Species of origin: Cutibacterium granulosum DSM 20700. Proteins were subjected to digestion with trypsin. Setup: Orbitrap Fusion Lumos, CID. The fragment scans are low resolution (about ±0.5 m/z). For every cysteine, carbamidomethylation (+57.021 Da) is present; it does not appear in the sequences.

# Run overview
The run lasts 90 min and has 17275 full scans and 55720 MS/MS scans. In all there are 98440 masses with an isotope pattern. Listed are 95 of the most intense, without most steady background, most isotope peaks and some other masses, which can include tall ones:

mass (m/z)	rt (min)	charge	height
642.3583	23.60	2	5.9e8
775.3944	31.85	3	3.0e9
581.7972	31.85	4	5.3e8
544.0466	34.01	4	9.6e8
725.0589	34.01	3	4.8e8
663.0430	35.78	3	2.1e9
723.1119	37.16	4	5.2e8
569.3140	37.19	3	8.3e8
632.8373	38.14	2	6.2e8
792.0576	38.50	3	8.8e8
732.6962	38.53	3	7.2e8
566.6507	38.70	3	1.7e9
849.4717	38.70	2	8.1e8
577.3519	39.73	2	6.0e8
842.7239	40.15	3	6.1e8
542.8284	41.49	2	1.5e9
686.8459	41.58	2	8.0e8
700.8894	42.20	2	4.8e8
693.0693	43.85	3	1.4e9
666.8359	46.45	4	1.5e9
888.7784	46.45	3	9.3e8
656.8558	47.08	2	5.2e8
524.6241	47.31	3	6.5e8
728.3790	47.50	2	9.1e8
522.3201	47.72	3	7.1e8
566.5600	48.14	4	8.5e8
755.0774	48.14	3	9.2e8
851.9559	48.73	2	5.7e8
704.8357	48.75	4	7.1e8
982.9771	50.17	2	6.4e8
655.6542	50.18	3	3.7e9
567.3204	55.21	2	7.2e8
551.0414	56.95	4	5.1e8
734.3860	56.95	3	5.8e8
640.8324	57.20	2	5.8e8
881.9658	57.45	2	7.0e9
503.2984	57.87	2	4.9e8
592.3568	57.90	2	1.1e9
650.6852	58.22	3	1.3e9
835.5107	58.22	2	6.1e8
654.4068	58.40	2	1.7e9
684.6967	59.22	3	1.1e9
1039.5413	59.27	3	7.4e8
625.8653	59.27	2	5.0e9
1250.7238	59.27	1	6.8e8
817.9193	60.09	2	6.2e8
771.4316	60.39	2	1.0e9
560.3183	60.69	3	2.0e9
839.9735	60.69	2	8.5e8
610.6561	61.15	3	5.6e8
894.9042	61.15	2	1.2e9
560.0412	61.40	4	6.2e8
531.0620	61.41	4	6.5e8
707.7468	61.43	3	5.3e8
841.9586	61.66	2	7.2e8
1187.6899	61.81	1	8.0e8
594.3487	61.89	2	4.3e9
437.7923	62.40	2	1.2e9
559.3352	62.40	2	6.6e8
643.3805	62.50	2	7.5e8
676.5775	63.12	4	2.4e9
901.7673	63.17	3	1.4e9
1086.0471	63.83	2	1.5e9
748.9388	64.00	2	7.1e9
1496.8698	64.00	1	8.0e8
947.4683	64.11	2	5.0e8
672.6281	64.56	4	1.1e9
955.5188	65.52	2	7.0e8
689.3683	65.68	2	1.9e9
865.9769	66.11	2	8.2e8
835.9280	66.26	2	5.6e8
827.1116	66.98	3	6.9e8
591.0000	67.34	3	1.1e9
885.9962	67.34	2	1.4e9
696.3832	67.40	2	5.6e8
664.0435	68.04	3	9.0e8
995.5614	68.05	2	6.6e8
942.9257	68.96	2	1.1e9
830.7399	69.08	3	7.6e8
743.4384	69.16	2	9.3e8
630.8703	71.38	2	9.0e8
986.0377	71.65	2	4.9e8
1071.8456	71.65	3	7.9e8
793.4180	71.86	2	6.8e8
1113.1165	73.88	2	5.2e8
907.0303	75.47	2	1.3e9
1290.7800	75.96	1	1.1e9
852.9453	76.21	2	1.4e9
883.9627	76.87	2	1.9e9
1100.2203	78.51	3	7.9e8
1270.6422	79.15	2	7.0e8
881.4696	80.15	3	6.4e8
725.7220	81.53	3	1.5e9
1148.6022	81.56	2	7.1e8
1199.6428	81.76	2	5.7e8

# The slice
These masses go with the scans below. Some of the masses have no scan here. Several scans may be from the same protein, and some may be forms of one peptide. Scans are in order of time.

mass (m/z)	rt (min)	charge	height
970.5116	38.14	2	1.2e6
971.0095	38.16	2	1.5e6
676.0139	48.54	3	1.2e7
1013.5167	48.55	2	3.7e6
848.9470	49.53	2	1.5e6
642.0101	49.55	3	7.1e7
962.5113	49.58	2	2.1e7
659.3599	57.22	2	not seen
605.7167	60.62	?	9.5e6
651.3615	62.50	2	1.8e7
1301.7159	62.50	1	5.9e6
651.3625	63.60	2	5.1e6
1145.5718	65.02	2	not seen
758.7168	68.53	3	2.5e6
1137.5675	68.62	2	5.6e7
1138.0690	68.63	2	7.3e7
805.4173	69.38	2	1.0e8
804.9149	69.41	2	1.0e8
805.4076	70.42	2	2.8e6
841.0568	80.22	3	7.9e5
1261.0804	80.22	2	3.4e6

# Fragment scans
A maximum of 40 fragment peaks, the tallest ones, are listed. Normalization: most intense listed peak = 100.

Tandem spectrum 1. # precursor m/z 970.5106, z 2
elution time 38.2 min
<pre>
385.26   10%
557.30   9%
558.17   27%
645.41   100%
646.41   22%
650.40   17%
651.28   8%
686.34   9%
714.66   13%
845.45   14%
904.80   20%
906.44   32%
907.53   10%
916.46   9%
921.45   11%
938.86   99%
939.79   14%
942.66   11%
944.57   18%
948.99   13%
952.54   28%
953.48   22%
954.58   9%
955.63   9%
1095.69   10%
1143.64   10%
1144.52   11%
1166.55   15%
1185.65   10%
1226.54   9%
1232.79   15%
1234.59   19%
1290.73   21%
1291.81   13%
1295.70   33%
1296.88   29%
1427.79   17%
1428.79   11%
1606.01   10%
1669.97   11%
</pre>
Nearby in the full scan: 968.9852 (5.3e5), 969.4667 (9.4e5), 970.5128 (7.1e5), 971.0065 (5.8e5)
Putative peptide: VQTAIHM(ox)AQVAEPYIPR
Estimated probability: 0.99
Marked peaks:
<pre>
385.26   10% (y3)
557.30   9% (unassigned)
558.17   27% (unassigned)
645.41   100% (y5)
646.41   22% (y5 13C)
650.40   17% (b6)
651.28   8% (b6 13C)
686.34   9% (unassigned)
714.66   13% (y12^2)
845.45   14% (y7)
904.80   20% (unassigned)
906.44   32% (unassigned)
907.53   10% (unassigned)
916.46   9% (unassigned)
921.45   11% (unassigned)
938.86   99% (unassigned)
939.79   14% (unassigned)
942.66   11% (unassigned)
944.57   18% (y8)
948.99   13% (unassigned)
952.54   28% (unassigned)
953.48   22% (unassigned)
954.58   9% (unassigned)
955.63   9% (unassigned)
1095.69   10% (b10)
1143.64   10% (y10)
1144.52   11% (unassigned)
1166.55   15% (b11)
1185.65   10% (unassigned)
1226.54   9% (unassigned)
1232.79   15% (unassigned)
1234.59   19% (unassigned)
1290.73   21% (y11)
1291.81   13% (y11 13C)
1295.70   33% (b12)
1296.88   29% (b12 13C)
1427.79   17% (y12)
1428.79   11% (y12 13C)
1606.01   10% (unassigned)
1669.97   11% (unassigned)
</pre>

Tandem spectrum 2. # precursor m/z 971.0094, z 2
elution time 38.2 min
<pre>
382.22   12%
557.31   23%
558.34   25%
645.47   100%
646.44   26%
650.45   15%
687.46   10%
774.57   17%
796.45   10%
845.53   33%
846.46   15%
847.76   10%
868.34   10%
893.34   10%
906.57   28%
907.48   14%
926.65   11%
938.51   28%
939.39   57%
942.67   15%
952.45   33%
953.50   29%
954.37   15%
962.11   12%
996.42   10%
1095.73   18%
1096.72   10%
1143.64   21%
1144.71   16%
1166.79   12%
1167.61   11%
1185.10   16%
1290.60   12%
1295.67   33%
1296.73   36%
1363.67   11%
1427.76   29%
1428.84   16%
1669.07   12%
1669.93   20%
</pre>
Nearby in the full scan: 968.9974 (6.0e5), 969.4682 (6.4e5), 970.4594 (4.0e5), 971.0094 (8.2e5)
Putative peptide: VQTAIHM(ox)AQVAEPYIPR isolated at M+1
Estimated probability: 0.99
Marked peaks:
<pre>
382.22   12% (b4-H2O)
557.31   23% (unassigned)
558.34   25% (unassigned)
645.47   100% (y5)
646.44   26% (y5 13C)
650.45   15% (b6)
687.46   10% (unassigned)
774.57   17% (y6)
796.45   10% (unassigned)
845.53   33% (y7)
846.46   15% (y7 13C)
847.76   10% (unassigned)
868.34   10% (unassigned)
893.34   10% (unassigned)
906.57   28% (unassigned)
907.48   14% (unassigned)
926.65   11% (y8-H2O)
938.51   28% (unassigned)
939.39   57% (unassigned)
942.67   15% (unassigned)
952.45   33% (unassigned)
953.50   29% (unassigned)
954.37   15% (unassigned)
962.11   12% (unassigned)
996.42   10% (b9)
1095.73   18% (b10)
1096.72   10% (b10 13C)
1143.64   21% (y10)
1144.71   16% (y10 13C)
1166.79   12% (b11)
1167.61   11% (b11 13C)
1185.10   16% (unassigned)
1290.60   12% (y11)
1295.67   33% (b12)
1296.73   36% (unassigned)
1363.67   11% (unassigned)
1427.76   29% (y12)
1428.84   16% (y12 13C)
1669.07   12% (unassigned)
1669.93   20% (unassigned)
</pre>

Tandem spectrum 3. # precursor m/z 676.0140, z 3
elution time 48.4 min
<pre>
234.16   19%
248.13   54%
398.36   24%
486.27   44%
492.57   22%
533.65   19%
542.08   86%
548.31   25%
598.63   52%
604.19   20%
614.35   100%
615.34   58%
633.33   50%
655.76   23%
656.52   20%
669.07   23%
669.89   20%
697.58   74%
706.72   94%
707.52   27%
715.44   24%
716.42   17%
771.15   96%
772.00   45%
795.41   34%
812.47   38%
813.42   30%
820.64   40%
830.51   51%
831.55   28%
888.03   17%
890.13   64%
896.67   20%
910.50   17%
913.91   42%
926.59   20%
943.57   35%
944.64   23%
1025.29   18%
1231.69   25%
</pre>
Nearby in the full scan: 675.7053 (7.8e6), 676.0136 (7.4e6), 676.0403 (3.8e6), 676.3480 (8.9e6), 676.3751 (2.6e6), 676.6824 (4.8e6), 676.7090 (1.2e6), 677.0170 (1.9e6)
Putative peptide: LSGEVFGGGGVGVDPHVVDTK
Estimated probability: 0.90
Marked peaks:
<pre>
234.16   19% (unassigned)
248.13   54% (y2)
398.36   24% (y7^2)
486.27   44% (b5)
492.57   22% (unassigned)
533.65   19% (y10^2)
542.08   86% (unassigned)
548.31   25% (unassigned)
598.63   52% (unassigned)
604.19   20% (unassigned)
614.35   100% (unassigned)
615.34   58% (unassigned)
633.33   50% (b6)
655.76   23% (b15-H2O^2)
656.52   20% (unassigned)
669.07   23% (y14^2)
669.89   20% (unassigned)
697.58   74% (y15^2)
706.72   94% (unassigned)
707.52   27% (unassigned)
715.44   24% (unassigned)
716.42   17% (unassigned)
771.15   96% (y16^2)
772.00   45% (unassigned)
795.41   34% (y7)
812.47   38% (unassigned)
813.42   30% (unassigned)
820.64   40% (y17^2)
830.51   51% (unassigned)
831.55   28% (unassigned)
888.03   17% (unassigned)
890.13   64% (b19^2)
896.67   20% (unassigned)
910.50   17% (y8)
913.91   42% (y19^2)
926.59   20% (unassigned)
943.57   35% (unassigned)
944.64   23% (unassigned)
1025.29   18% (unassigned)
1231.69   25% (b14)
</pre>

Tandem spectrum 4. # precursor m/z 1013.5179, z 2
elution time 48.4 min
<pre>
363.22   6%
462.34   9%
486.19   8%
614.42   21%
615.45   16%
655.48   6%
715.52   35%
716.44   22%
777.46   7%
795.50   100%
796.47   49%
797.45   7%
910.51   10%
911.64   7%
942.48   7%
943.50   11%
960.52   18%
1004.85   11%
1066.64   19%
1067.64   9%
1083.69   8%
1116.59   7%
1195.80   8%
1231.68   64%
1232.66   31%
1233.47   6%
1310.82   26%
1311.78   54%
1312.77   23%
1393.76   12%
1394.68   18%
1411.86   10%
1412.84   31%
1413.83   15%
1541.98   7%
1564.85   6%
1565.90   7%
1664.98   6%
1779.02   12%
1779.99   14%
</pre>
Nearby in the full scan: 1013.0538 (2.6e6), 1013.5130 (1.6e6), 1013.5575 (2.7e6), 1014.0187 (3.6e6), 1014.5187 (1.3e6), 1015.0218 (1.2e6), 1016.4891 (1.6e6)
The same neutral mass as scan 3, in a different charge state and at about the same time. Recurring here: scan 3's b5, b14, y7 and y8.
Putative peptide: LSGEVFGGGGVGVDPHVVDTK
Estimated probability: 0.90
Marked peaks:
<pre>
363.22   6% (y3)
462.34   9% (y4)
486.19   8% (b5)
614.42   21% (unassigned)
615.45   16% (unassigned)
655.48   6% (unassigned)
715.52   35% (unassigned)
716.44   22% (unassigned)
777.46   7% (y7-H2O)
795.50   100% (y7)
796.47   49% (y7 13C)
797.45   7% (unassigned)
910.51   10% (y8)
911.64   7% (y8 13C)
942.48   7% (b11-H2O)
943.50   11% (b11-NH3)
960.52   18% (b11)
1004.85   11% (p-H2O^2)
1066.64   19% (y10)
1067.64   9% (y10 13C)
1083.69   8% (unassigned)
1116.59   7% (b13)
1195.80   8% (unassigned)
1231.68   64% (b14)
1232.66   31% (b14 13C)
1233.47   6% (unassigned)
1310.82   26% (b15-H2O)
1311.78   54% (unassigned)
1312.77   23% (unassigned)
1393.76   12% (y15)
1394.68   18% (unassigned)
1411.86   10% (unassigned)
1412.84   31% (unassigned)
1413.83   15% (unassigned)
1541.98   7% (unassigned)
1564.85   6% (b17)
1565.90   7% (b17 13C)
1664.98   6% (unassigned)
1779.02   12% (b19)
1779.99   14% (b19 13C)
</pre>

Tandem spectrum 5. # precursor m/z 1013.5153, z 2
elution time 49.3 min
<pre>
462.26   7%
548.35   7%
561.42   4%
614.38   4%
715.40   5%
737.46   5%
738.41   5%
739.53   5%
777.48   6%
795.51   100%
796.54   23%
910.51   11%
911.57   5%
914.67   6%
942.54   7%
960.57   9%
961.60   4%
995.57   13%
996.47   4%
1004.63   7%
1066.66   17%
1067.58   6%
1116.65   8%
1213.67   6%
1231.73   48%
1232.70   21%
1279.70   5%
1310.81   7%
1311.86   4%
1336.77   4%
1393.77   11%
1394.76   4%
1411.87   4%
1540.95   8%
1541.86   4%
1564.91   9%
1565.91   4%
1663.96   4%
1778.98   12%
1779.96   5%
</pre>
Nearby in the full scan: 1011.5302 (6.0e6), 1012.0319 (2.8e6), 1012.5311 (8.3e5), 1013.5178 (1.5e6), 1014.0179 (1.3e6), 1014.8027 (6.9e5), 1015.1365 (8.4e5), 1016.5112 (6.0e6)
Same neutral mass as scan 3, in a different charge state. Shared peaks include that scan's b14, y7 and y8.
Putative peptide: LSGEVFGGGGVGVDPHVVDTK
Estimated probability: 0.99
Marked peaks:
<pre>
462.26   7% (y4)
548.35   7% (unassigned)
561.42   4% (y5)
614.38   4% (unassigned)
715.40   5% (unassigned)
737.46   5% (unassigned)
738.41   5% (unassigned)
739.53   5% (unassigned)
777.48   6% (y7-H2O)
795.51   100% (y7)
796.54   23% (y7 13C)
910.51   11% (y8)
911.57   5% (y8 13C)
914.67   6% (unassigned)
942.54   7% (b11-H2O)
960.57   9% (b11)
961.60   4% (b11 13C)
995.57   13% (unassigned)
996.47   4% (unassigned)
1004.63   7% (p-H2O^2)
1066.66   17% (y10)
1067.58   6% (y10 13C)
1116.65   8% (b13)
1213.67   6% (b14-H2O)
1231.73   48% (b14)
1232.70   21% (b14 13C)
1279.70   5% (y13)
1310.81   7% (b15-H2O)
1311.86   4% (b15-H2O 13C)
1336.77   4% (y14)
1393.77   11% (y15)
1394.76   4% (y15 13C)
1411.87   4% (unassigned)
1540.95   8% (y16)
1541.86   4% (y16 13C)
1564.91   9% (b17)
1565.91   4% (b17 13C)
1663.96   4% (b18)
1778.98   12% (b19)
1779.96   5% (b19 13C)
</pre>

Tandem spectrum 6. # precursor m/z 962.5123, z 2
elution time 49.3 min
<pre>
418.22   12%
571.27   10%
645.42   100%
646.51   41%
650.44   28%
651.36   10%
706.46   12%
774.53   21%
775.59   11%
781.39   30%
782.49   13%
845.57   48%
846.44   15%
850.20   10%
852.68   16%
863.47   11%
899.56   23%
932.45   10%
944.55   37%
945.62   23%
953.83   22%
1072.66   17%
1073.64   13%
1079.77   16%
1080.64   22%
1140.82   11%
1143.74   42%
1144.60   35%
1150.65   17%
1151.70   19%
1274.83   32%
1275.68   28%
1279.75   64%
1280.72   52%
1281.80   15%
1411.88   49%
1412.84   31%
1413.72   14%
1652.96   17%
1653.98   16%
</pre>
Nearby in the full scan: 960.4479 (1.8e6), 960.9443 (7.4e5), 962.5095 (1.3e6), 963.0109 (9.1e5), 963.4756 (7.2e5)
Compared with scan 1, this peptide measures about 16.00 Da lighter. The peaks in common include that scan's b6, y5, y7, y8 and y10. Shifted by that mass: scan 1's b10 to 1079.77, b11 to 1150.65, b12 to 1279.75, y11 to 1274.83, y12 to 1411.88.
Putative peptide: VQTAIHMAQVAEPYIPR
Estimated probability: 0.99
Marked peaks:
<pre>
418.22   12% (unassigned)
571.27   10% (unassigned)
645.42   100% (y5)
646.51   41% (y5 13C)
650.44   28% (b6)
651.36   10% (b6 13C)
706.46   12% (y12^2)
774.53   21% (y6)
775.59   11% (y6 13C)
781.39   30% (b7)
782.49   13% (b7 13C)
845.57   48% (y7)
846.44   15% (y7 13C)
850.20   10% (unassigned)
852.68   16% (b8)
863.47   11% (unassigned)
899.56   23% (unassigned)
932.45   10% (unassigned)
944.55   37% (y8)
945.62   23% (y8 13C)
953.83   22% (p-H2O^2)
1072.66   17% (y9)
1073.64   13% (y9 13C)
1079.77   16% (b10)
1080.64   22% (unassigned)
1140.82   11% (unassigned)
1143.74   42% (y10)
1144.60   35% (y10 13C)
1150.65   17% (b11)
1151.70   19% (unassigned)
1274.83   32% (y11)
1275.68   28% (y11 13C)
1279.75   64% (b12)
1280.72   52% (b12 13C)
1281.80   15% (unassigned)
1411.88   49% (y12)
1412.84   31% (y12 13C)
1413.72   14% (unassigned)
1652.96   17% (b15)
1653.98   16% (b15 13C)
</pre>

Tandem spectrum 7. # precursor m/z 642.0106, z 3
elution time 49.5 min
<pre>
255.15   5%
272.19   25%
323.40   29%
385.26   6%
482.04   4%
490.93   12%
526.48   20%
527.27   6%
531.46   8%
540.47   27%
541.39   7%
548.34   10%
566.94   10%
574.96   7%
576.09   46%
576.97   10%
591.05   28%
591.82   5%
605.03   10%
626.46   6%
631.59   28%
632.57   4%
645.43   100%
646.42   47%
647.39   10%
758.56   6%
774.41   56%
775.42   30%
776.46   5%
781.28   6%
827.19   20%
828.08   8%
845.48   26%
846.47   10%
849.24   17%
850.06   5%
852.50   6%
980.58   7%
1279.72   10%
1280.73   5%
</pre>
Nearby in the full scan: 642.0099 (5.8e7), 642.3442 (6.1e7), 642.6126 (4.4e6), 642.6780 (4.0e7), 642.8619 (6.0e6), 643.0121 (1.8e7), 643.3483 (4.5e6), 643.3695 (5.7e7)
Same neutral mass as scan 6, in a different charge state and at about the same time. Shared peaks include that scan's b7, b8, b12, y5, y6 and y7.
Putative peptide: VQTAIHMAQVAEPYIPR
Estimated probability: 0.99
Marked peaks:
<pre>
255.15   5% (y2-NH3)
272.19   25% (y2)
323.40   29% (y5^2)
385.26   6% (y3)
482.04   4% (unassigned)
490.93   12% (b9^2)
526.48   20% (unassigned)
527.27   6% (unassigned)
531.46   8% (unassigned)
540.47   27% (b10^2)
541.39   7% (unassigned)
548.34   10% (y4)
566.94   10% (b11-H2O^2)
574.96   7% (unassigned)
576.09   46% (b11^2)
576.97   10% (unassigned)
591.05   28% (unassigned)
591.82   5% (unassigned)
605.03   10% (unassigned)
626.46   6% (unassigned)
631.59   28% (b12-H2O^2)
632.57   4% (unassigned)
645.43   100% (y5)
646.42   47% (y5 13C)
647.39   10% (unassigned)
758.56   6% (unassigned)
774.41   56% (y6)
775.42   30% (y6 13C)
776.46   5% (unassigned)
781.28   6% (b7)
827.19   20% (b15^2)
828.08   8% (unassigned)
845.48   26% (y7)
846.47   10% (y7 13C)
849.24   17% (y15^2)
850.06   5% (unassigned)
852.50   6% (b8)
980.58   7% (b9)
1279.72   10% (b12)
1280.73   5% (b12 13C)
</pre>

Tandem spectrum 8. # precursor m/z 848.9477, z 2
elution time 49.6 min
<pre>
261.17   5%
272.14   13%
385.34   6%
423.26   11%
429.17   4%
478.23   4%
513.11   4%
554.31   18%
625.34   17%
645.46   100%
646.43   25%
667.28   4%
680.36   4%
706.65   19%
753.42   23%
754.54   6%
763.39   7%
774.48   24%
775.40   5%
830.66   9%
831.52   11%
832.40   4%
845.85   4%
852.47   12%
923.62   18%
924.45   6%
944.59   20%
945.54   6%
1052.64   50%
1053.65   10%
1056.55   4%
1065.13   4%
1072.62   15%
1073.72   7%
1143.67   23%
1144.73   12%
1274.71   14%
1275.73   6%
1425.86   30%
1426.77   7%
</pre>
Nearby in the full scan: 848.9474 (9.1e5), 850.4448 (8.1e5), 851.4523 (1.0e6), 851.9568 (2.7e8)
Relative to scan 7, the neutral mass is about 227.13 Da lighter. The two peak together, so the shorter may have broken off the longer in the ion source. Shared peaks include that scan's y2, y3, y5 and y6. Moved by the same mass: that scan's b7 to 554.31 (b5 here), b8 to 625.34 (b6 here), b9 to 753.42 (b7 here), b12 to 1052.64 (b10 here).
Putative peptide: TAIHMAQVAEPYIPR
Estimated probability: 0.99
Marked peaks:
<pre>
261.17   5% (unassigned)
272.14   13% (y2)
385.34   6% (y3)
423.26   11% (b4)
429.17   4% (unassigned)
478.23   4% (unassigned)
513.11   4% (unassigned)
554.31   18% (b5)
625.34   17% (b6)
645.46   100% (y5)
646.43   25% (y5 13C)
667.28   4% (unassigned)
680.36   4% (unassigned)
706.65   19% (y12^2)
753.42   23% (b7)
754.54   6% (b7 13C)
763.39   7% (unassigned)
774.48   24% (y6)
775.40   5% (y6 13C)
830.66   9% (unassigned)
831.52   11% (unassigned)
832.40   4% (unassigned)
845.85   4% (unassigned)
852.47   12% (b8)
923.62   18% (b9)
924.45   6% (b9 13C)
944.59   20% (y8)
945.54   6% (y8 13C)
1052.64   50% (b10)
1053.65   10% (b10 13C)
1056.55   4% (unassigned)
1065.13   4% (unassigned)
1072.62   15% (y9)
1073.72   7% (y9 13C)
1143.67   23% (y10)
1144.73   12% (y10 13C)
1274.71   14% (y11)
1275.73   6% (y11 13C)
1425.86   30% (b13)
1426.77   7% (b13 13C)
</pre>

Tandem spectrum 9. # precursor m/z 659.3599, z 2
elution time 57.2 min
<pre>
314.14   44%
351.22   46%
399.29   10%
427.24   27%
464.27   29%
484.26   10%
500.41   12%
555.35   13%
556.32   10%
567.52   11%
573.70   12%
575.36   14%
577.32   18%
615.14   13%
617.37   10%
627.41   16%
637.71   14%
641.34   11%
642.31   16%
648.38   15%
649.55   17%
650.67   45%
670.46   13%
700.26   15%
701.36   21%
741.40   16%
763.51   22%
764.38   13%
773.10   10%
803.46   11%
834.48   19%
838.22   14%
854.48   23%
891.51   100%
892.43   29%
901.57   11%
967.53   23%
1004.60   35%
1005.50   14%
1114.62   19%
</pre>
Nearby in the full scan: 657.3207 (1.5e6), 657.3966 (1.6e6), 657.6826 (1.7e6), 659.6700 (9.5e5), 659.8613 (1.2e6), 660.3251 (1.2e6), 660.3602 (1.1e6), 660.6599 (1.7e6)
Putative peptide: ALEIGADALLM(ox)GK
Estimated probability: 0.99
Marked peaks:
<pre>
314.14   44% (b3)
351.22   46% (y3)
399.29   10% (a4)
427.24   27% (b4)
464.27   29% (y4)
484.26   10% (b5)
500.41   12% (unassigned)
555.35   13% (b6)
556.32   10% (unassigned)
567.52   11% (y11^2)
573.70   12% (unassigned)
575.36   14% (unassigned)
577.32   18% (y5)
615.14   13% (unassigned)
617.37   10% (unassigned)
627.41   16% (unassigned)
637.71   14% (unassigned)
641.34   11% (unassigned)
642.31   16% (unassigned)
648.38   15% (y6)
649.55   17% (unassigned)
650.67   45% (p-H2O^2)
670.46   13% (b7)
700.26   15% (unassigned)
701.36   21% (unassigned)
741.40   16% (b8)
763.51   22% (y7)
764.38   13% (y7 13C)
773.10   10% (unassigned)
803.46   11% (unassigned)
834.48   19% (y8)
838.22   14% (unassigned)
854.48   23% (b9)
891.51   100% (y9)
892.43   29% (y9 13C)
901.57   11% (unassigned)
967.53   23% (b10)
1004.60   35% (y10)
1005.50   14% (y10 13C)
1114.62   19% (b11)
</pre>

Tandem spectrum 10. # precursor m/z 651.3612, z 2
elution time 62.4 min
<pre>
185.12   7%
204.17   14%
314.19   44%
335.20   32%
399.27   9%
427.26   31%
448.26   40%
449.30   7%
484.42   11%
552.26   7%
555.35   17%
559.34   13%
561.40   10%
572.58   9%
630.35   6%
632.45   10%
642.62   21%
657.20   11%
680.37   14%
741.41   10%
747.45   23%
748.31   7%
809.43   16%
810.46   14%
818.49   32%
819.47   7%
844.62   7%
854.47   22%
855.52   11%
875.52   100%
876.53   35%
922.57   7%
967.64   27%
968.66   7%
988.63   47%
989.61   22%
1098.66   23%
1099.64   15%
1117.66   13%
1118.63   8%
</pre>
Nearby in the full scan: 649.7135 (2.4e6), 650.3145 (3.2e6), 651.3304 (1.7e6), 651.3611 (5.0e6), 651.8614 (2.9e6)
Relative to scan 9, this peptide measures about 16.00 Da lighter. The peaks in common include that scan's b3, b4, b5, b6, b8, b9 and b10. Shifted by that mass: scan 9's b11 to 1098.66, y3 to 335.20, y4 to 448.26, y5 to 561.40, y6 to 632.45.
Putative peptide: ALEIGADALLMGK
Estimated probability: 0.99
Marked peaks:
<pre>
185.12   7% (b2)
204.17   14% (y2)
314.19   44% (b3)
335.20   32% (y3)
399.27   9% (a4)
427.26   31% (b4)
448.26   40% (y4)
449.30   7% (y4 13C)
484.42   11% (b5)
552.26   7% (unassigned)
555.35   17% (b6)
559.34   13% (y11^2)
561.40   10% (y5)
572.58   9% (unassigned)
630.35   6% (unassigned)
632.45   10% (y6)
642.62   21% (p-H2O^2)
657.20   11% (unassigned)
680.37   14% (unassigned)
741.41   10% (b8)
747.45   23% (y7)
748.31   7% (y7 13C)
809.43   16% (unassigned)
810.46   14% (unassigned)
818.49   32% (y8)
819.47   7% (y8 13C)
844.62   7% (unassigned)
854.47   22% (b9)
855.52   11% (b9 13C)
875.52   100% (y9)
876.53   35% (y9 13C)
922.57   7% (unassigned)
967.64   27% (b10)
968.66   7% (b10 13C)
988.63   47% (y10)
989.61   22% (y10 13C)
1098.66   23% (b11)
1099.64   15% (unassigned)
1117.66   13% (y11)
1118.63   8% (y11 13C)
</pre>

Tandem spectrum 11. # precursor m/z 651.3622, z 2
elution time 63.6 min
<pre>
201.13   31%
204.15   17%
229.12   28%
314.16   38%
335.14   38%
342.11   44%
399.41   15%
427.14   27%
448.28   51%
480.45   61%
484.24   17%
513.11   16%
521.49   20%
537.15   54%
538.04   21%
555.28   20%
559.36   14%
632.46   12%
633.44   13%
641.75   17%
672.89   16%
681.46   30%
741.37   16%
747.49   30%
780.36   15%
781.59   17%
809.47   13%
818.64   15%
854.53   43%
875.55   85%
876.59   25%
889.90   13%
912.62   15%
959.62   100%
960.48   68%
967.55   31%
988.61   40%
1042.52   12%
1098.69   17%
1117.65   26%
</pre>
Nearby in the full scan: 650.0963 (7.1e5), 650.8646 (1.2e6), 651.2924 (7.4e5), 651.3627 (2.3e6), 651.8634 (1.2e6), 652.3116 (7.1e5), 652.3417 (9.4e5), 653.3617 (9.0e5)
Same precursor as scan 10. Shared peaks include that scan's y4, y6, y7, y8, y9, y10, y11 and y11^2.
Putative peptide: ALEIGADALLMGK
Estimated probability: 0.99
Marked peaks:
<pre>
201.13   31% (unassigned)
204.15   17% (y2)
229.12   28% (unassigned)
314.16   38% (b3)
335.14   38% (y3)
342.11   44% (unassigned)
399.41   15% (unassigned)
427.14   27% (b4)
448.28   51% (y4)
480.45   61% (unassigned)
484.24   17% (b5)
513.11   16% (unassigned)
521.49   20% (unassigned)
537.15   54% (unassigned)
538.04   21% (unassigned)
555.28   20% (b6)
559.36   14% (y11^2)
632.46   12% (y6)
633.44   13% (unassigned)
641.75   17% (unassigned)
672.89   16% (unassigned)
681.46   30% (unassigned)
741.37   16% (b8)
747.49   30% (y7)
780.36   15% (unassigned)
781.59   17% (unassigned)
809.47   13% (unassigned)
818.64   15% (y8)
854.53   43% (b9)
875.55   85% (y9)
876.59   25% (y9 13C)
889.90   13% (unassigned)
912.62   15% (unassigned)
959.62   100% (unassigned)
960.48   68% (unassigned)
967.55   31% (b10)
988.61   40% (y10)
1042.52   12% (unassigned)
1098.69   17% (b11)
1117.65   26% (y11)
</pre>

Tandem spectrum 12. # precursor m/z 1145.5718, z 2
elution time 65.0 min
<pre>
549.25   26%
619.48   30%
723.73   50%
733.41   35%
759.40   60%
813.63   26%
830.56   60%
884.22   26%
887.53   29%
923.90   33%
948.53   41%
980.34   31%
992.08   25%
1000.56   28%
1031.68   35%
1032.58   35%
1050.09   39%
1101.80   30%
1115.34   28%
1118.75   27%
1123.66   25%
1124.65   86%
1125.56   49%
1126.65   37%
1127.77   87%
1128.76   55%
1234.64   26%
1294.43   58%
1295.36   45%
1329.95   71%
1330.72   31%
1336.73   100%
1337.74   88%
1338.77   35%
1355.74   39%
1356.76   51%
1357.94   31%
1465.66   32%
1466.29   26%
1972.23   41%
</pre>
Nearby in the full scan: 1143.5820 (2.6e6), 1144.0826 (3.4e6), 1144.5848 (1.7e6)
Putative peptide: VVIFGAGSGM(ox)PYFSTDTVAAQR
Estimated probability: 0.60
Marked peaks:
<pre>
549.25   26% (unassigned)
619.48   30% (unassigned)
723.73   50% (unassigned)
733.41   35% (unassigned)
759.40   60% (unassigned)
813.63   26% (unassigned)
830.56   60% (unassigned)
884.22   26% (unassigned)
887.53   29% (unassigned)
923.90   33% (unassigned)
948.53   41% (y9)
980.34   31% (unassigned)
992.08   25% (unassigned)
1000.56   28% (unassigned)
1031.68   35% (unassigned)
1032.58   35% (b11)
1050.09   39% (unassigned)
1101.80   30% (unassigned)
1115.34   28% (unassigned)
1118.75   27% (unassigned)
1123.66   25% (unassigned)
1124.65   86% (unassigned)
1125.56   49% (unassigned)
1126.65   37% (unassigned)
1127.77   87% (unassigned)
1128.76   55% (unassigned)
1234.64   26% (unassigned)
1294.43   58% (unassigned)
1295.36   45% (unassigned)
1329.95   71% (unassigned)
1330.72   31% (unassigned)
1336.73   100% (unassigned)
1337.74   88% (unassigned)
1338.77   35% (unassigned)
1355.74   39% (y12)
1356.76   51% (unassigned)
1357.94   31% (unassigned)
1465.66   32% (unassigned)
1466.29   26% (unassigned)
1972.23   41% (unassigned)
</pre>

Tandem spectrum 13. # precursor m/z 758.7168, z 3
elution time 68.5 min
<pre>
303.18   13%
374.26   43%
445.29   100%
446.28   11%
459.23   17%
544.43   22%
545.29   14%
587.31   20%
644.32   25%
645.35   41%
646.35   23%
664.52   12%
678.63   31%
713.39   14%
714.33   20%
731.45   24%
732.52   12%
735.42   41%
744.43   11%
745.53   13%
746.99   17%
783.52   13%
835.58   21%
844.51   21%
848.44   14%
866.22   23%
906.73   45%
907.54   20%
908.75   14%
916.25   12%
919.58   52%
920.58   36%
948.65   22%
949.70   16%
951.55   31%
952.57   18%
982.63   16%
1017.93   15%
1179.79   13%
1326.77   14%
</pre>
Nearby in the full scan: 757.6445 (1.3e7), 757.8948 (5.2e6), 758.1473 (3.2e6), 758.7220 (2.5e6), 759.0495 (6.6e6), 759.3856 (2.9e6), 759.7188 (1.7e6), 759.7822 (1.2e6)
Putative peptide: VVIFGAGSGMPYFSTDTVAAQR
Estimated probability: 0.99
Marked peaks:
<pre>
303.18   13% (y2)
374.26   43% (y3)
445.29   100% (y4)
446.28   11% (y4 13C)
459.23   17% (b4)
544.43   22% (y5)
545.29   14% (unassigned)
587.31   20% (b6)
644.32   25% (b7)
645.35   41% (y6)
646.35   23% (unassigned)
664.52   12% (unassigned)
678.63   31% (y12^2)
713.39   14% (b8-H2O)
714.33   20% (unassigned)
731.45   24% (b8)
732.52   12% (b8 13C)
735.42   41% (unassigned)
744.43   11% (unassigned)
745.53   13% (unassigned)
746.99   17% (unassigned)
783.52   13% (unassigned)
835.58   21% (y16-H2O^2)
844.51   21% (y16^2 or y8-NH3)
848.44   14% (unassigned)
866.22   23% (b17^2)
906.73   45% (b18-H2O^2)
907.54   20% (unassigned)
908.75   14% (unassigned)
916.25   12% (unassigned)
919.58   52% (b10)
920.58   36% (b10 13C)
948.65   22% (y9)
949.70   16% (y9 13C)
951.55   31% (unassigned)
952.57   18% (unassigned)
982.63   16% (unassigned)
1017.93   15% (unassigned)
1179.79   13% (b12)
1326.77   14% (b13)
</pre>

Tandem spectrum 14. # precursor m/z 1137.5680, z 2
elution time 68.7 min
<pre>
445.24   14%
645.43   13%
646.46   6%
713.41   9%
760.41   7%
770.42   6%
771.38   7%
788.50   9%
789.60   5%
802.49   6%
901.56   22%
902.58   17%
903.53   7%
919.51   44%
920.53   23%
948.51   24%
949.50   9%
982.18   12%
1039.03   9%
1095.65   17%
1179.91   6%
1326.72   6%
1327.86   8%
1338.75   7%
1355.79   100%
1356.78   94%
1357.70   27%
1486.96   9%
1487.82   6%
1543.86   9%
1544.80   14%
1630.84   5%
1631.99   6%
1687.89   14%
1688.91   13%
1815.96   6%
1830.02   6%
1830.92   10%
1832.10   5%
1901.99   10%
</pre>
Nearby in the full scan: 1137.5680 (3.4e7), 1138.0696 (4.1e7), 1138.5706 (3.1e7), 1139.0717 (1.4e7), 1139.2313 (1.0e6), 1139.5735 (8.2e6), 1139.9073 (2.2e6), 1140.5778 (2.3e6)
Same neutral mass as scan 13, in a different charge state and at about the same time. Shared peaks include that scan's b10, b13, y4, y6 and y9.
Putative peptide: VVIFGAGSGMPYFSTDTVAAQR
Estimated probability: 0.99
Marked peaks:
<pre>
445.24   14% (y4)
645.43   13% (y6)
646.46   6% (y6 13C)
713.41   9% (b8-H2O)
760.41   7% (y7)
770.42   6% (b9-H2O)
771.38   7% (unassigned)
788.50   9% (b9)
789.60   5% (b9 13C)
802.49   6% (unassigned)
901.56   22% (b10-H2O)
902.58   17% (unassigned)
903.53   7% (unassigned)
919.51   44% (b10)
920.53   23% (b10 13C)
948.51   24% (y9)
949.50   9% (y9 13C)
982.18   12% (y19^2)
1039.03   9% (unassigned)
1095.65   17% (y10)
1179.91   6% (unassigned)
1326.72   6% (b13)
1327.86   8% (unassigned)
1338.75   7% (y12-NH3)
1355.79   100% (y12)
1356.78   94% (y12 13C)
1357.70   27% (unassigned)
1486.96   9% (unassigned)
1487.82   6% (unassigned)
1543.86   9% (y14)
1544.80   14% (unassigned)
1630.84   5% (y15)
1631.99   6% (y15 13C)
1687.89   14% (y16)
1688.91   13% (y16 13C)
1815.96   6% (y18)
1830.02   6% (b18)
1830.92   10% (unassigned)
1832.10   5% (unassigned)
1901.99   10% (unassigned)
</pre>

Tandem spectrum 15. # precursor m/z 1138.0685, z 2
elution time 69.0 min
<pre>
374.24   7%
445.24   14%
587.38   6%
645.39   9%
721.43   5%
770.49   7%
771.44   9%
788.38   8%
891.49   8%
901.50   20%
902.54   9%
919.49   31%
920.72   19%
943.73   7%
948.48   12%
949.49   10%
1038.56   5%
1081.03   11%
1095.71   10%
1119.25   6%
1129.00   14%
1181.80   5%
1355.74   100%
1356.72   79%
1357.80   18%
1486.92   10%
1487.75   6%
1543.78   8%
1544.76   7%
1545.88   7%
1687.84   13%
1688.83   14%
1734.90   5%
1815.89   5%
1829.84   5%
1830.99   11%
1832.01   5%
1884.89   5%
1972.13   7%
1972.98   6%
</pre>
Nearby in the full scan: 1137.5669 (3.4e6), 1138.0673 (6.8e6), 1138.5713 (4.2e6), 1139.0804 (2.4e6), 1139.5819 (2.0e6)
Putative peptide: VVIFGAGSGMPYFSTDTVAAQR isolated at M+1
Estimated probability: 0.99
Marked peaks:
<pre>
374.24   7% (y3)
445.24   14% (y4)
587.38   6% (b6)
645.39   9% (y6)
721.43   5% (unassigned)
770.49   7% (b9-H2O)
771.44   9% (b9-NH3)
788.38   8% (b9)
891.49   8% (a10)
901.50   20% (b10-H2O)
902.54   9% (b10-H2O 13C)
919.49   31% (b10)
920.72   19% (unassigned)
943.73   7% (unassigned)
948.48   12% (y9)
949.49   10% (unassigned)
1038.56   5% (y20^2)
1081.03   11% (unassigned)
1095.71   10% (y10)
1119.25   6% (unassigned)
1129.00   14% (unassigned)
1181.80   5% (unassigned)
1355.74   100% (y12)
1356.72   79% (y12 13C)
1357.80   18% (unassigned)
1486.92   10% (y13)
1487.75   6% (y13 13C)
1543.78   8% (y14)
1544.76   7% (y14 13C)
1545.88   7% (unassigned)
1687.84   13% (y16)
1688.83   14% (y16 13C)
1734.90   5% (unassigned)
1815.89   5% (y18)
1829.84   5% (b18)
1830.99   11% (unassigned)
1832.01   5% (unassigned)
1884.89   5% (unassigned)
1972.13   7% (b20)
1972.98   6% (b20 13C)
</pre>

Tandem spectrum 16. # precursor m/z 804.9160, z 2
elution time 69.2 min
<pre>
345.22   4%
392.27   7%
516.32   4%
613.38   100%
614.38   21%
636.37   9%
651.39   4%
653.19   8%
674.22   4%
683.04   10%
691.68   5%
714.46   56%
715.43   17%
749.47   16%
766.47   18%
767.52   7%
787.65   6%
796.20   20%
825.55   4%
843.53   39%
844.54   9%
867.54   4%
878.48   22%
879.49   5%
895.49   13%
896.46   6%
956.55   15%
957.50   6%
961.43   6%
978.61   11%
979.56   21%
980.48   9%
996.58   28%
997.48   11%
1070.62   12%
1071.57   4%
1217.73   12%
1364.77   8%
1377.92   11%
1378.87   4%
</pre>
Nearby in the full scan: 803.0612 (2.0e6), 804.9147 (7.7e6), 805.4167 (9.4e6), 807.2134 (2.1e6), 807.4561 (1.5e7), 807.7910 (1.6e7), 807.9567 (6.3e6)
Putative peptide: MIFFNLETPGNIGR
Estimated probability: 0.99
Marked peaks:
<pre>
345.22   4% (y3)
392.27   7% (b3)
516.32   4% (y5)
613.38   100% (y6)
614.38   21% (y6 13C)
636.37   9% (b5-NH3)
651.39   4% (unassigned)
653.19   8% (unassigned)
674.22   4% (unassigned)
683.04   10% (y12^2)
691.68   5% (unassigned)
714.46   56% (y7)
715.43   17% (y7 13C)
749.47   16% (b6-NH3)
766.47   18% (b6)
767.52   7% (b6 13C)
787.65   6% (unassigned)
796.20   20% (p-H2O^2)
825.55   4% (y8-H2O)
843.53   39% (y8)
844.54   9% (y8 13C)
867.54   4% (a7)
878.48   22% (b7-NH3)
879.49   5% (b7-NH3 13C)
895.49   13% (b7)
896.46   6% (b7 13C)
956.55   15% (y9)
957.50   6% (y9 13C)
961.43   6% (unassigned)
978.61   11% (b8-H2O)
979.56   21% (b8-NH3)
980.48   9% (b8-NH3 13C)
996.58   28% (b8)
997.48   11% (b8 13C)
1070.62   12% (y10)
1071.57   4% (y10 13C)
1217.73   12% (y11)
1364.77   8% (y12)
1377.92   11% (b12)
1378.87   4% (b12 13C)
</pre>

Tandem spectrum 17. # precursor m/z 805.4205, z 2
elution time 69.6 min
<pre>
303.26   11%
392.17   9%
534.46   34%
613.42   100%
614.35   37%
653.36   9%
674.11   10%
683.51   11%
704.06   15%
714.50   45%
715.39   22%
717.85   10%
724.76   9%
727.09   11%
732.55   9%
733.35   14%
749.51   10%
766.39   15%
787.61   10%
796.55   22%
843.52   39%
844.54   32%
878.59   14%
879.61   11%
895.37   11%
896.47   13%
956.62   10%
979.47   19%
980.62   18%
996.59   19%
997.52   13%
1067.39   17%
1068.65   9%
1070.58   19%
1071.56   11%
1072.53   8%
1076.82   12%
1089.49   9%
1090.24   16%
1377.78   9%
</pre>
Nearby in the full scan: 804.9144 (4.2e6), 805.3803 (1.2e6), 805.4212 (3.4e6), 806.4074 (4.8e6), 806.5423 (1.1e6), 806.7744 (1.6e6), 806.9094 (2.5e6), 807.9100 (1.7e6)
Putative peptide: MIFFNLETPGNIGR isolated at M+1
Estimated probability: 0.99
Marked peaks:
<pre>
303.26   11% (unassigned)
392.17   9% (b3)
534.46   34% (unassigned)
613.42   100% (y6)
614.35   37% (y6 13C)
653.36   9% (b5)
674.11   10% (y12-H2O^2)
683.51   11% (unassigned)
704.06   15% (unassigned)
714.50   45% (y7)
715.39   22% (y7 13C)
717.85   10% (unassigned)
724.76   9% (unassigned)
727.09   11% (unassigned)
732.55   9% (unassigned)
733.35   14% (unassigned)
749.51   10% (b6-NH3)
766.39   15% (b6)
787.61   10% (unassigned)
796.55   22% (unassigned)
843.52   39% (y8)
844.54   32% (unassigned)
878.59   14% (unassigned)
879.61   11% (unassigned)
895.37   11% (b7)
896.47   13% (unassigned)
956.62   10% (y9)
979.47   19% (b8-NH3)
980.62   18% (unassigned)
996.59   19% (b8)
997.52   13% (b8 13C)
1067.39   17% (unassigned)
1068.65   9% (unassigned)
1070.58   19% (y10)
1071.56   11% (y10 13C)
1072.53   8% (unassigned)
1076.82   12% (unassigned)
1089.49   9% (unassigned)
1090.24   16% (unassigned)
1377.78   9% (b12)
</pre>

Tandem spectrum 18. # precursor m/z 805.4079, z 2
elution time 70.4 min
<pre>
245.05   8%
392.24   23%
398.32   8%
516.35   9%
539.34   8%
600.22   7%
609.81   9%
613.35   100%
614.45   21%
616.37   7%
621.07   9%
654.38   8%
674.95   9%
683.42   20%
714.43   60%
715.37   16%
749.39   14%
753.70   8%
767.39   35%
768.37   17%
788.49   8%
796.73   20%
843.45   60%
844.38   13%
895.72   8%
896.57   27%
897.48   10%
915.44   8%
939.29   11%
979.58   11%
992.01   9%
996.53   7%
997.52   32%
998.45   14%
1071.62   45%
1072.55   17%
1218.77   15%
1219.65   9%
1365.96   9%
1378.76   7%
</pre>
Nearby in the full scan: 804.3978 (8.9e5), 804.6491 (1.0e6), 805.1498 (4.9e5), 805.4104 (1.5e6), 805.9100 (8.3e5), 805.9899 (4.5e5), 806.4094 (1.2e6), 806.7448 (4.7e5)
Relative to scan 16, this peptide measures about 0.98 Da heavier. The peaks in common include that scan's b3, y5, y6, y7, y8 and y12^2.
Putative peptide: MIFFN(deam)LETPGNIGR
Estimated probability: 0.99
Marked peaks:
<pre>
245.05   8% (b2)
392.24   23% (b3)
398.32   8% (unassigned)
516.35   9% (y5)
539.34   8% (b4)
600.22   7% (unassigned)
609.81   9% (y11^2)
613.35   100% (y6)
614.45   21% (y6 13C)
616.37   7% (unassigned)
621.07   9% (unassigned)
654.38   8% (b5)
674.95   9% (unassigned)
683.42   20% (y12^2)
714.43   60% (y7)
715.37   16% (y7 13C)
749.39   14% (b6-H2O)
753.70   8% (unassigned)
767.39   35% (b6)
768.37   17% (b6 13C)
788.49   8% (unassigned)
796.73   20% (p-H2O^2)
843.45   60% (y8)
844.38   13% (y8 13C)
895.72   8% (unassigned)
896.57   27% (b7)
897.48   10% (b7 13C)
915.44   8% (unassigned)
939.29   11% (unassigned)
979.58   11% (b8-H2O)
992.01   9% (unassigned)
996.53   7% (unassigned)
997.52   32% (b8)
998.45   14% (b8 13C)
1071.62   45% (y10)
1072.55   17% (y10 13C)
1218.77   15% (y11)
1219.65   9% (y11 13C)
1365.96   9% (unassigned)
1378.76   7% (b12)
</pre>

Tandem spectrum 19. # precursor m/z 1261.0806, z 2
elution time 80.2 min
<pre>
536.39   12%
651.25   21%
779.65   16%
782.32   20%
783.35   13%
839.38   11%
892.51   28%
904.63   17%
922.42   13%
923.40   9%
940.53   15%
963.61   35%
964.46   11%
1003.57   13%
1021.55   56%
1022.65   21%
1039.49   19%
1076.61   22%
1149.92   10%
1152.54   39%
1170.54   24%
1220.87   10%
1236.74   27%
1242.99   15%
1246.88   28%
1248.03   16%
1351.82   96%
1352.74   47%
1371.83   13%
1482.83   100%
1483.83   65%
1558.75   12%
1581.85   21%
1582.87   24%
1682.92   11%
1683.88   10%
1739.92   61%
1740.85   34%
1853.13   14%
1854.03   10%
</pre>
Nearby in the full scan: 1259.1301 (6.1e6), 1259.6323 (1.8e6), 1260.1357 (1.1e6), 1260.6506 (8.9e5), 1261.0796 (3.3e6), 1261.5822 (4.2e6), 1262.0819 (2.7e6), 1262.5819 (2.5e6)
Putative peptide: ADYMGMLGTVMN(deam)CLALQDFLEK
Estimated probability: 0.99
Marked peaks:
<pre>
536.39   12% (y4)
651.25   21% (b6-H2O)
779.65   16% (y6)
782.32   20% (b7)
783.35   13% (unassigned)
839.38   11% (b8)
892.51   28% (y7)
904.63   17% (unassigned)
922.42   13% (b9-H2O)
923.40   9% (b9-H2O 13C)
940.53   15% (b9)
963.61   35% (y8)
964.46   11% (y8 13C)
1003.57   13% (unassigned)
1021.55   56% (unassigned)
1022.65   21% (unassigned)
1039.49   19% (b10)
1076.61   22% (y9)
1149.92   10% (unassigned)
1152.54   39% (b11-H2O)
1170.54   24% (b11)
1220.87   10% (unassigned)
1236.74   27% (y10)
1242.99   15% (unassigned)
1246.88   28% (unassigned)
1248.03   16% (unassigned)
1351.82   96% (y11)
1352.74   47% (y11 13C)
1371.83   13% (unassigned)
1482.83   100% (y12)
1483.83   65% (y12 13C)
1558.75   12% (b14)
1581.85   21% (y13)
1582.87   24% (y13 13C)
1682.92   11% (y14)
1683.88   10% (y14 13C)
1739.92   61% (y15)
1740.85   34% (y15 13C)
1853.13   14% (y16)
1854.03   10% (y16 13C)
</pre>

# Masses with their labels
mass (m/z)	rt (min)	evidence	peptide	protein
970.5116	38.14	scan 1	VQTAIHM(ox)AQVAEPYIPR	pyrH
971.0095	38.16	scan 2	VQTAIHM(ox)AQVAEPYIPR isolated at M+1	pyrH
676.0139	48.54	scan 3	LSGEVFGGGGVGVDPHVVDTK	pyrH
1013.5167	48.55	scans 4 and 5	LSGEVFGGGGVGVDPHVVDTK	pyrH
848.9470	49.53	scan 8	TAIHMAQVAEPYIPR	pyrH
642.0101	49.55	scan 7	VQTAIHMAQVAEPYIPR	pyrH
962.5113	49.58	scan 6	VQTAIHMAQVAEPYIPR	pyrH
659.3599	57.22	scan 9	ALEIGADALLM(ox)GK	pyrH
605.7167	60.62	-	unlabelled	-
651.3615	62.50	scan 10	ALEIGADALLMGK	pyrH
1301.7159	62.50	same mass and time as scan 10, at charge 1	ALEIGADALLMGK	pyrH
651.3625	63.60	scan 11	ALEIGADALLMGK	pyrH
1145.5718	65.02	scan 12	VVIFGAGSGM(ox)PYFSTDTVAAQR (uncertain)	pyrH, if the peptide is right
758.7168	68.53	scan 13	VVIFGAGSGMPYFSTDTVAAQR	pyrH
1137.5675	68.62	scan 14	VVIFGAGSGMPYFSTDTVAAQR	pyrH
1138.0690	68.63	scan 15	VVIFGAGSGMPYFSTDTVAAQR isolated at M+1	pyrH
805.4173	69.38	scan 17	MIFFNLETPGNIGR isolated at M+1	pyrH
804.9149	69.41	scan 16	MIFFNLETPGNIGR	pyrH
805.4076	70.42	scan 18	MIFFN(deam)LETPGNIGR	pyrH
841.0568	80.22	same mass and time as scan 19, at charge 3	ADYMGMLGTVMN(deam)CLALQDFLEK	pyrH
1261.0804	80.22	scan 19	ADYMGMLGTVMN(deam)CLALQDFLEK	pyrH

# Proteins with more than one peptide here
- Scans 1, 2, 3, 4, 5, 6, 7, 8, 9, 10, 11, 13, 14, 15, 16, 17, 18 and 19: 7 peptides of Uridylate kinase (pyrH, U1FFM1). These scans cover residues 12-32, 71-92, 99-115, 126-160 and 211-224 of its 236 residues. Scan 12 may belong here too.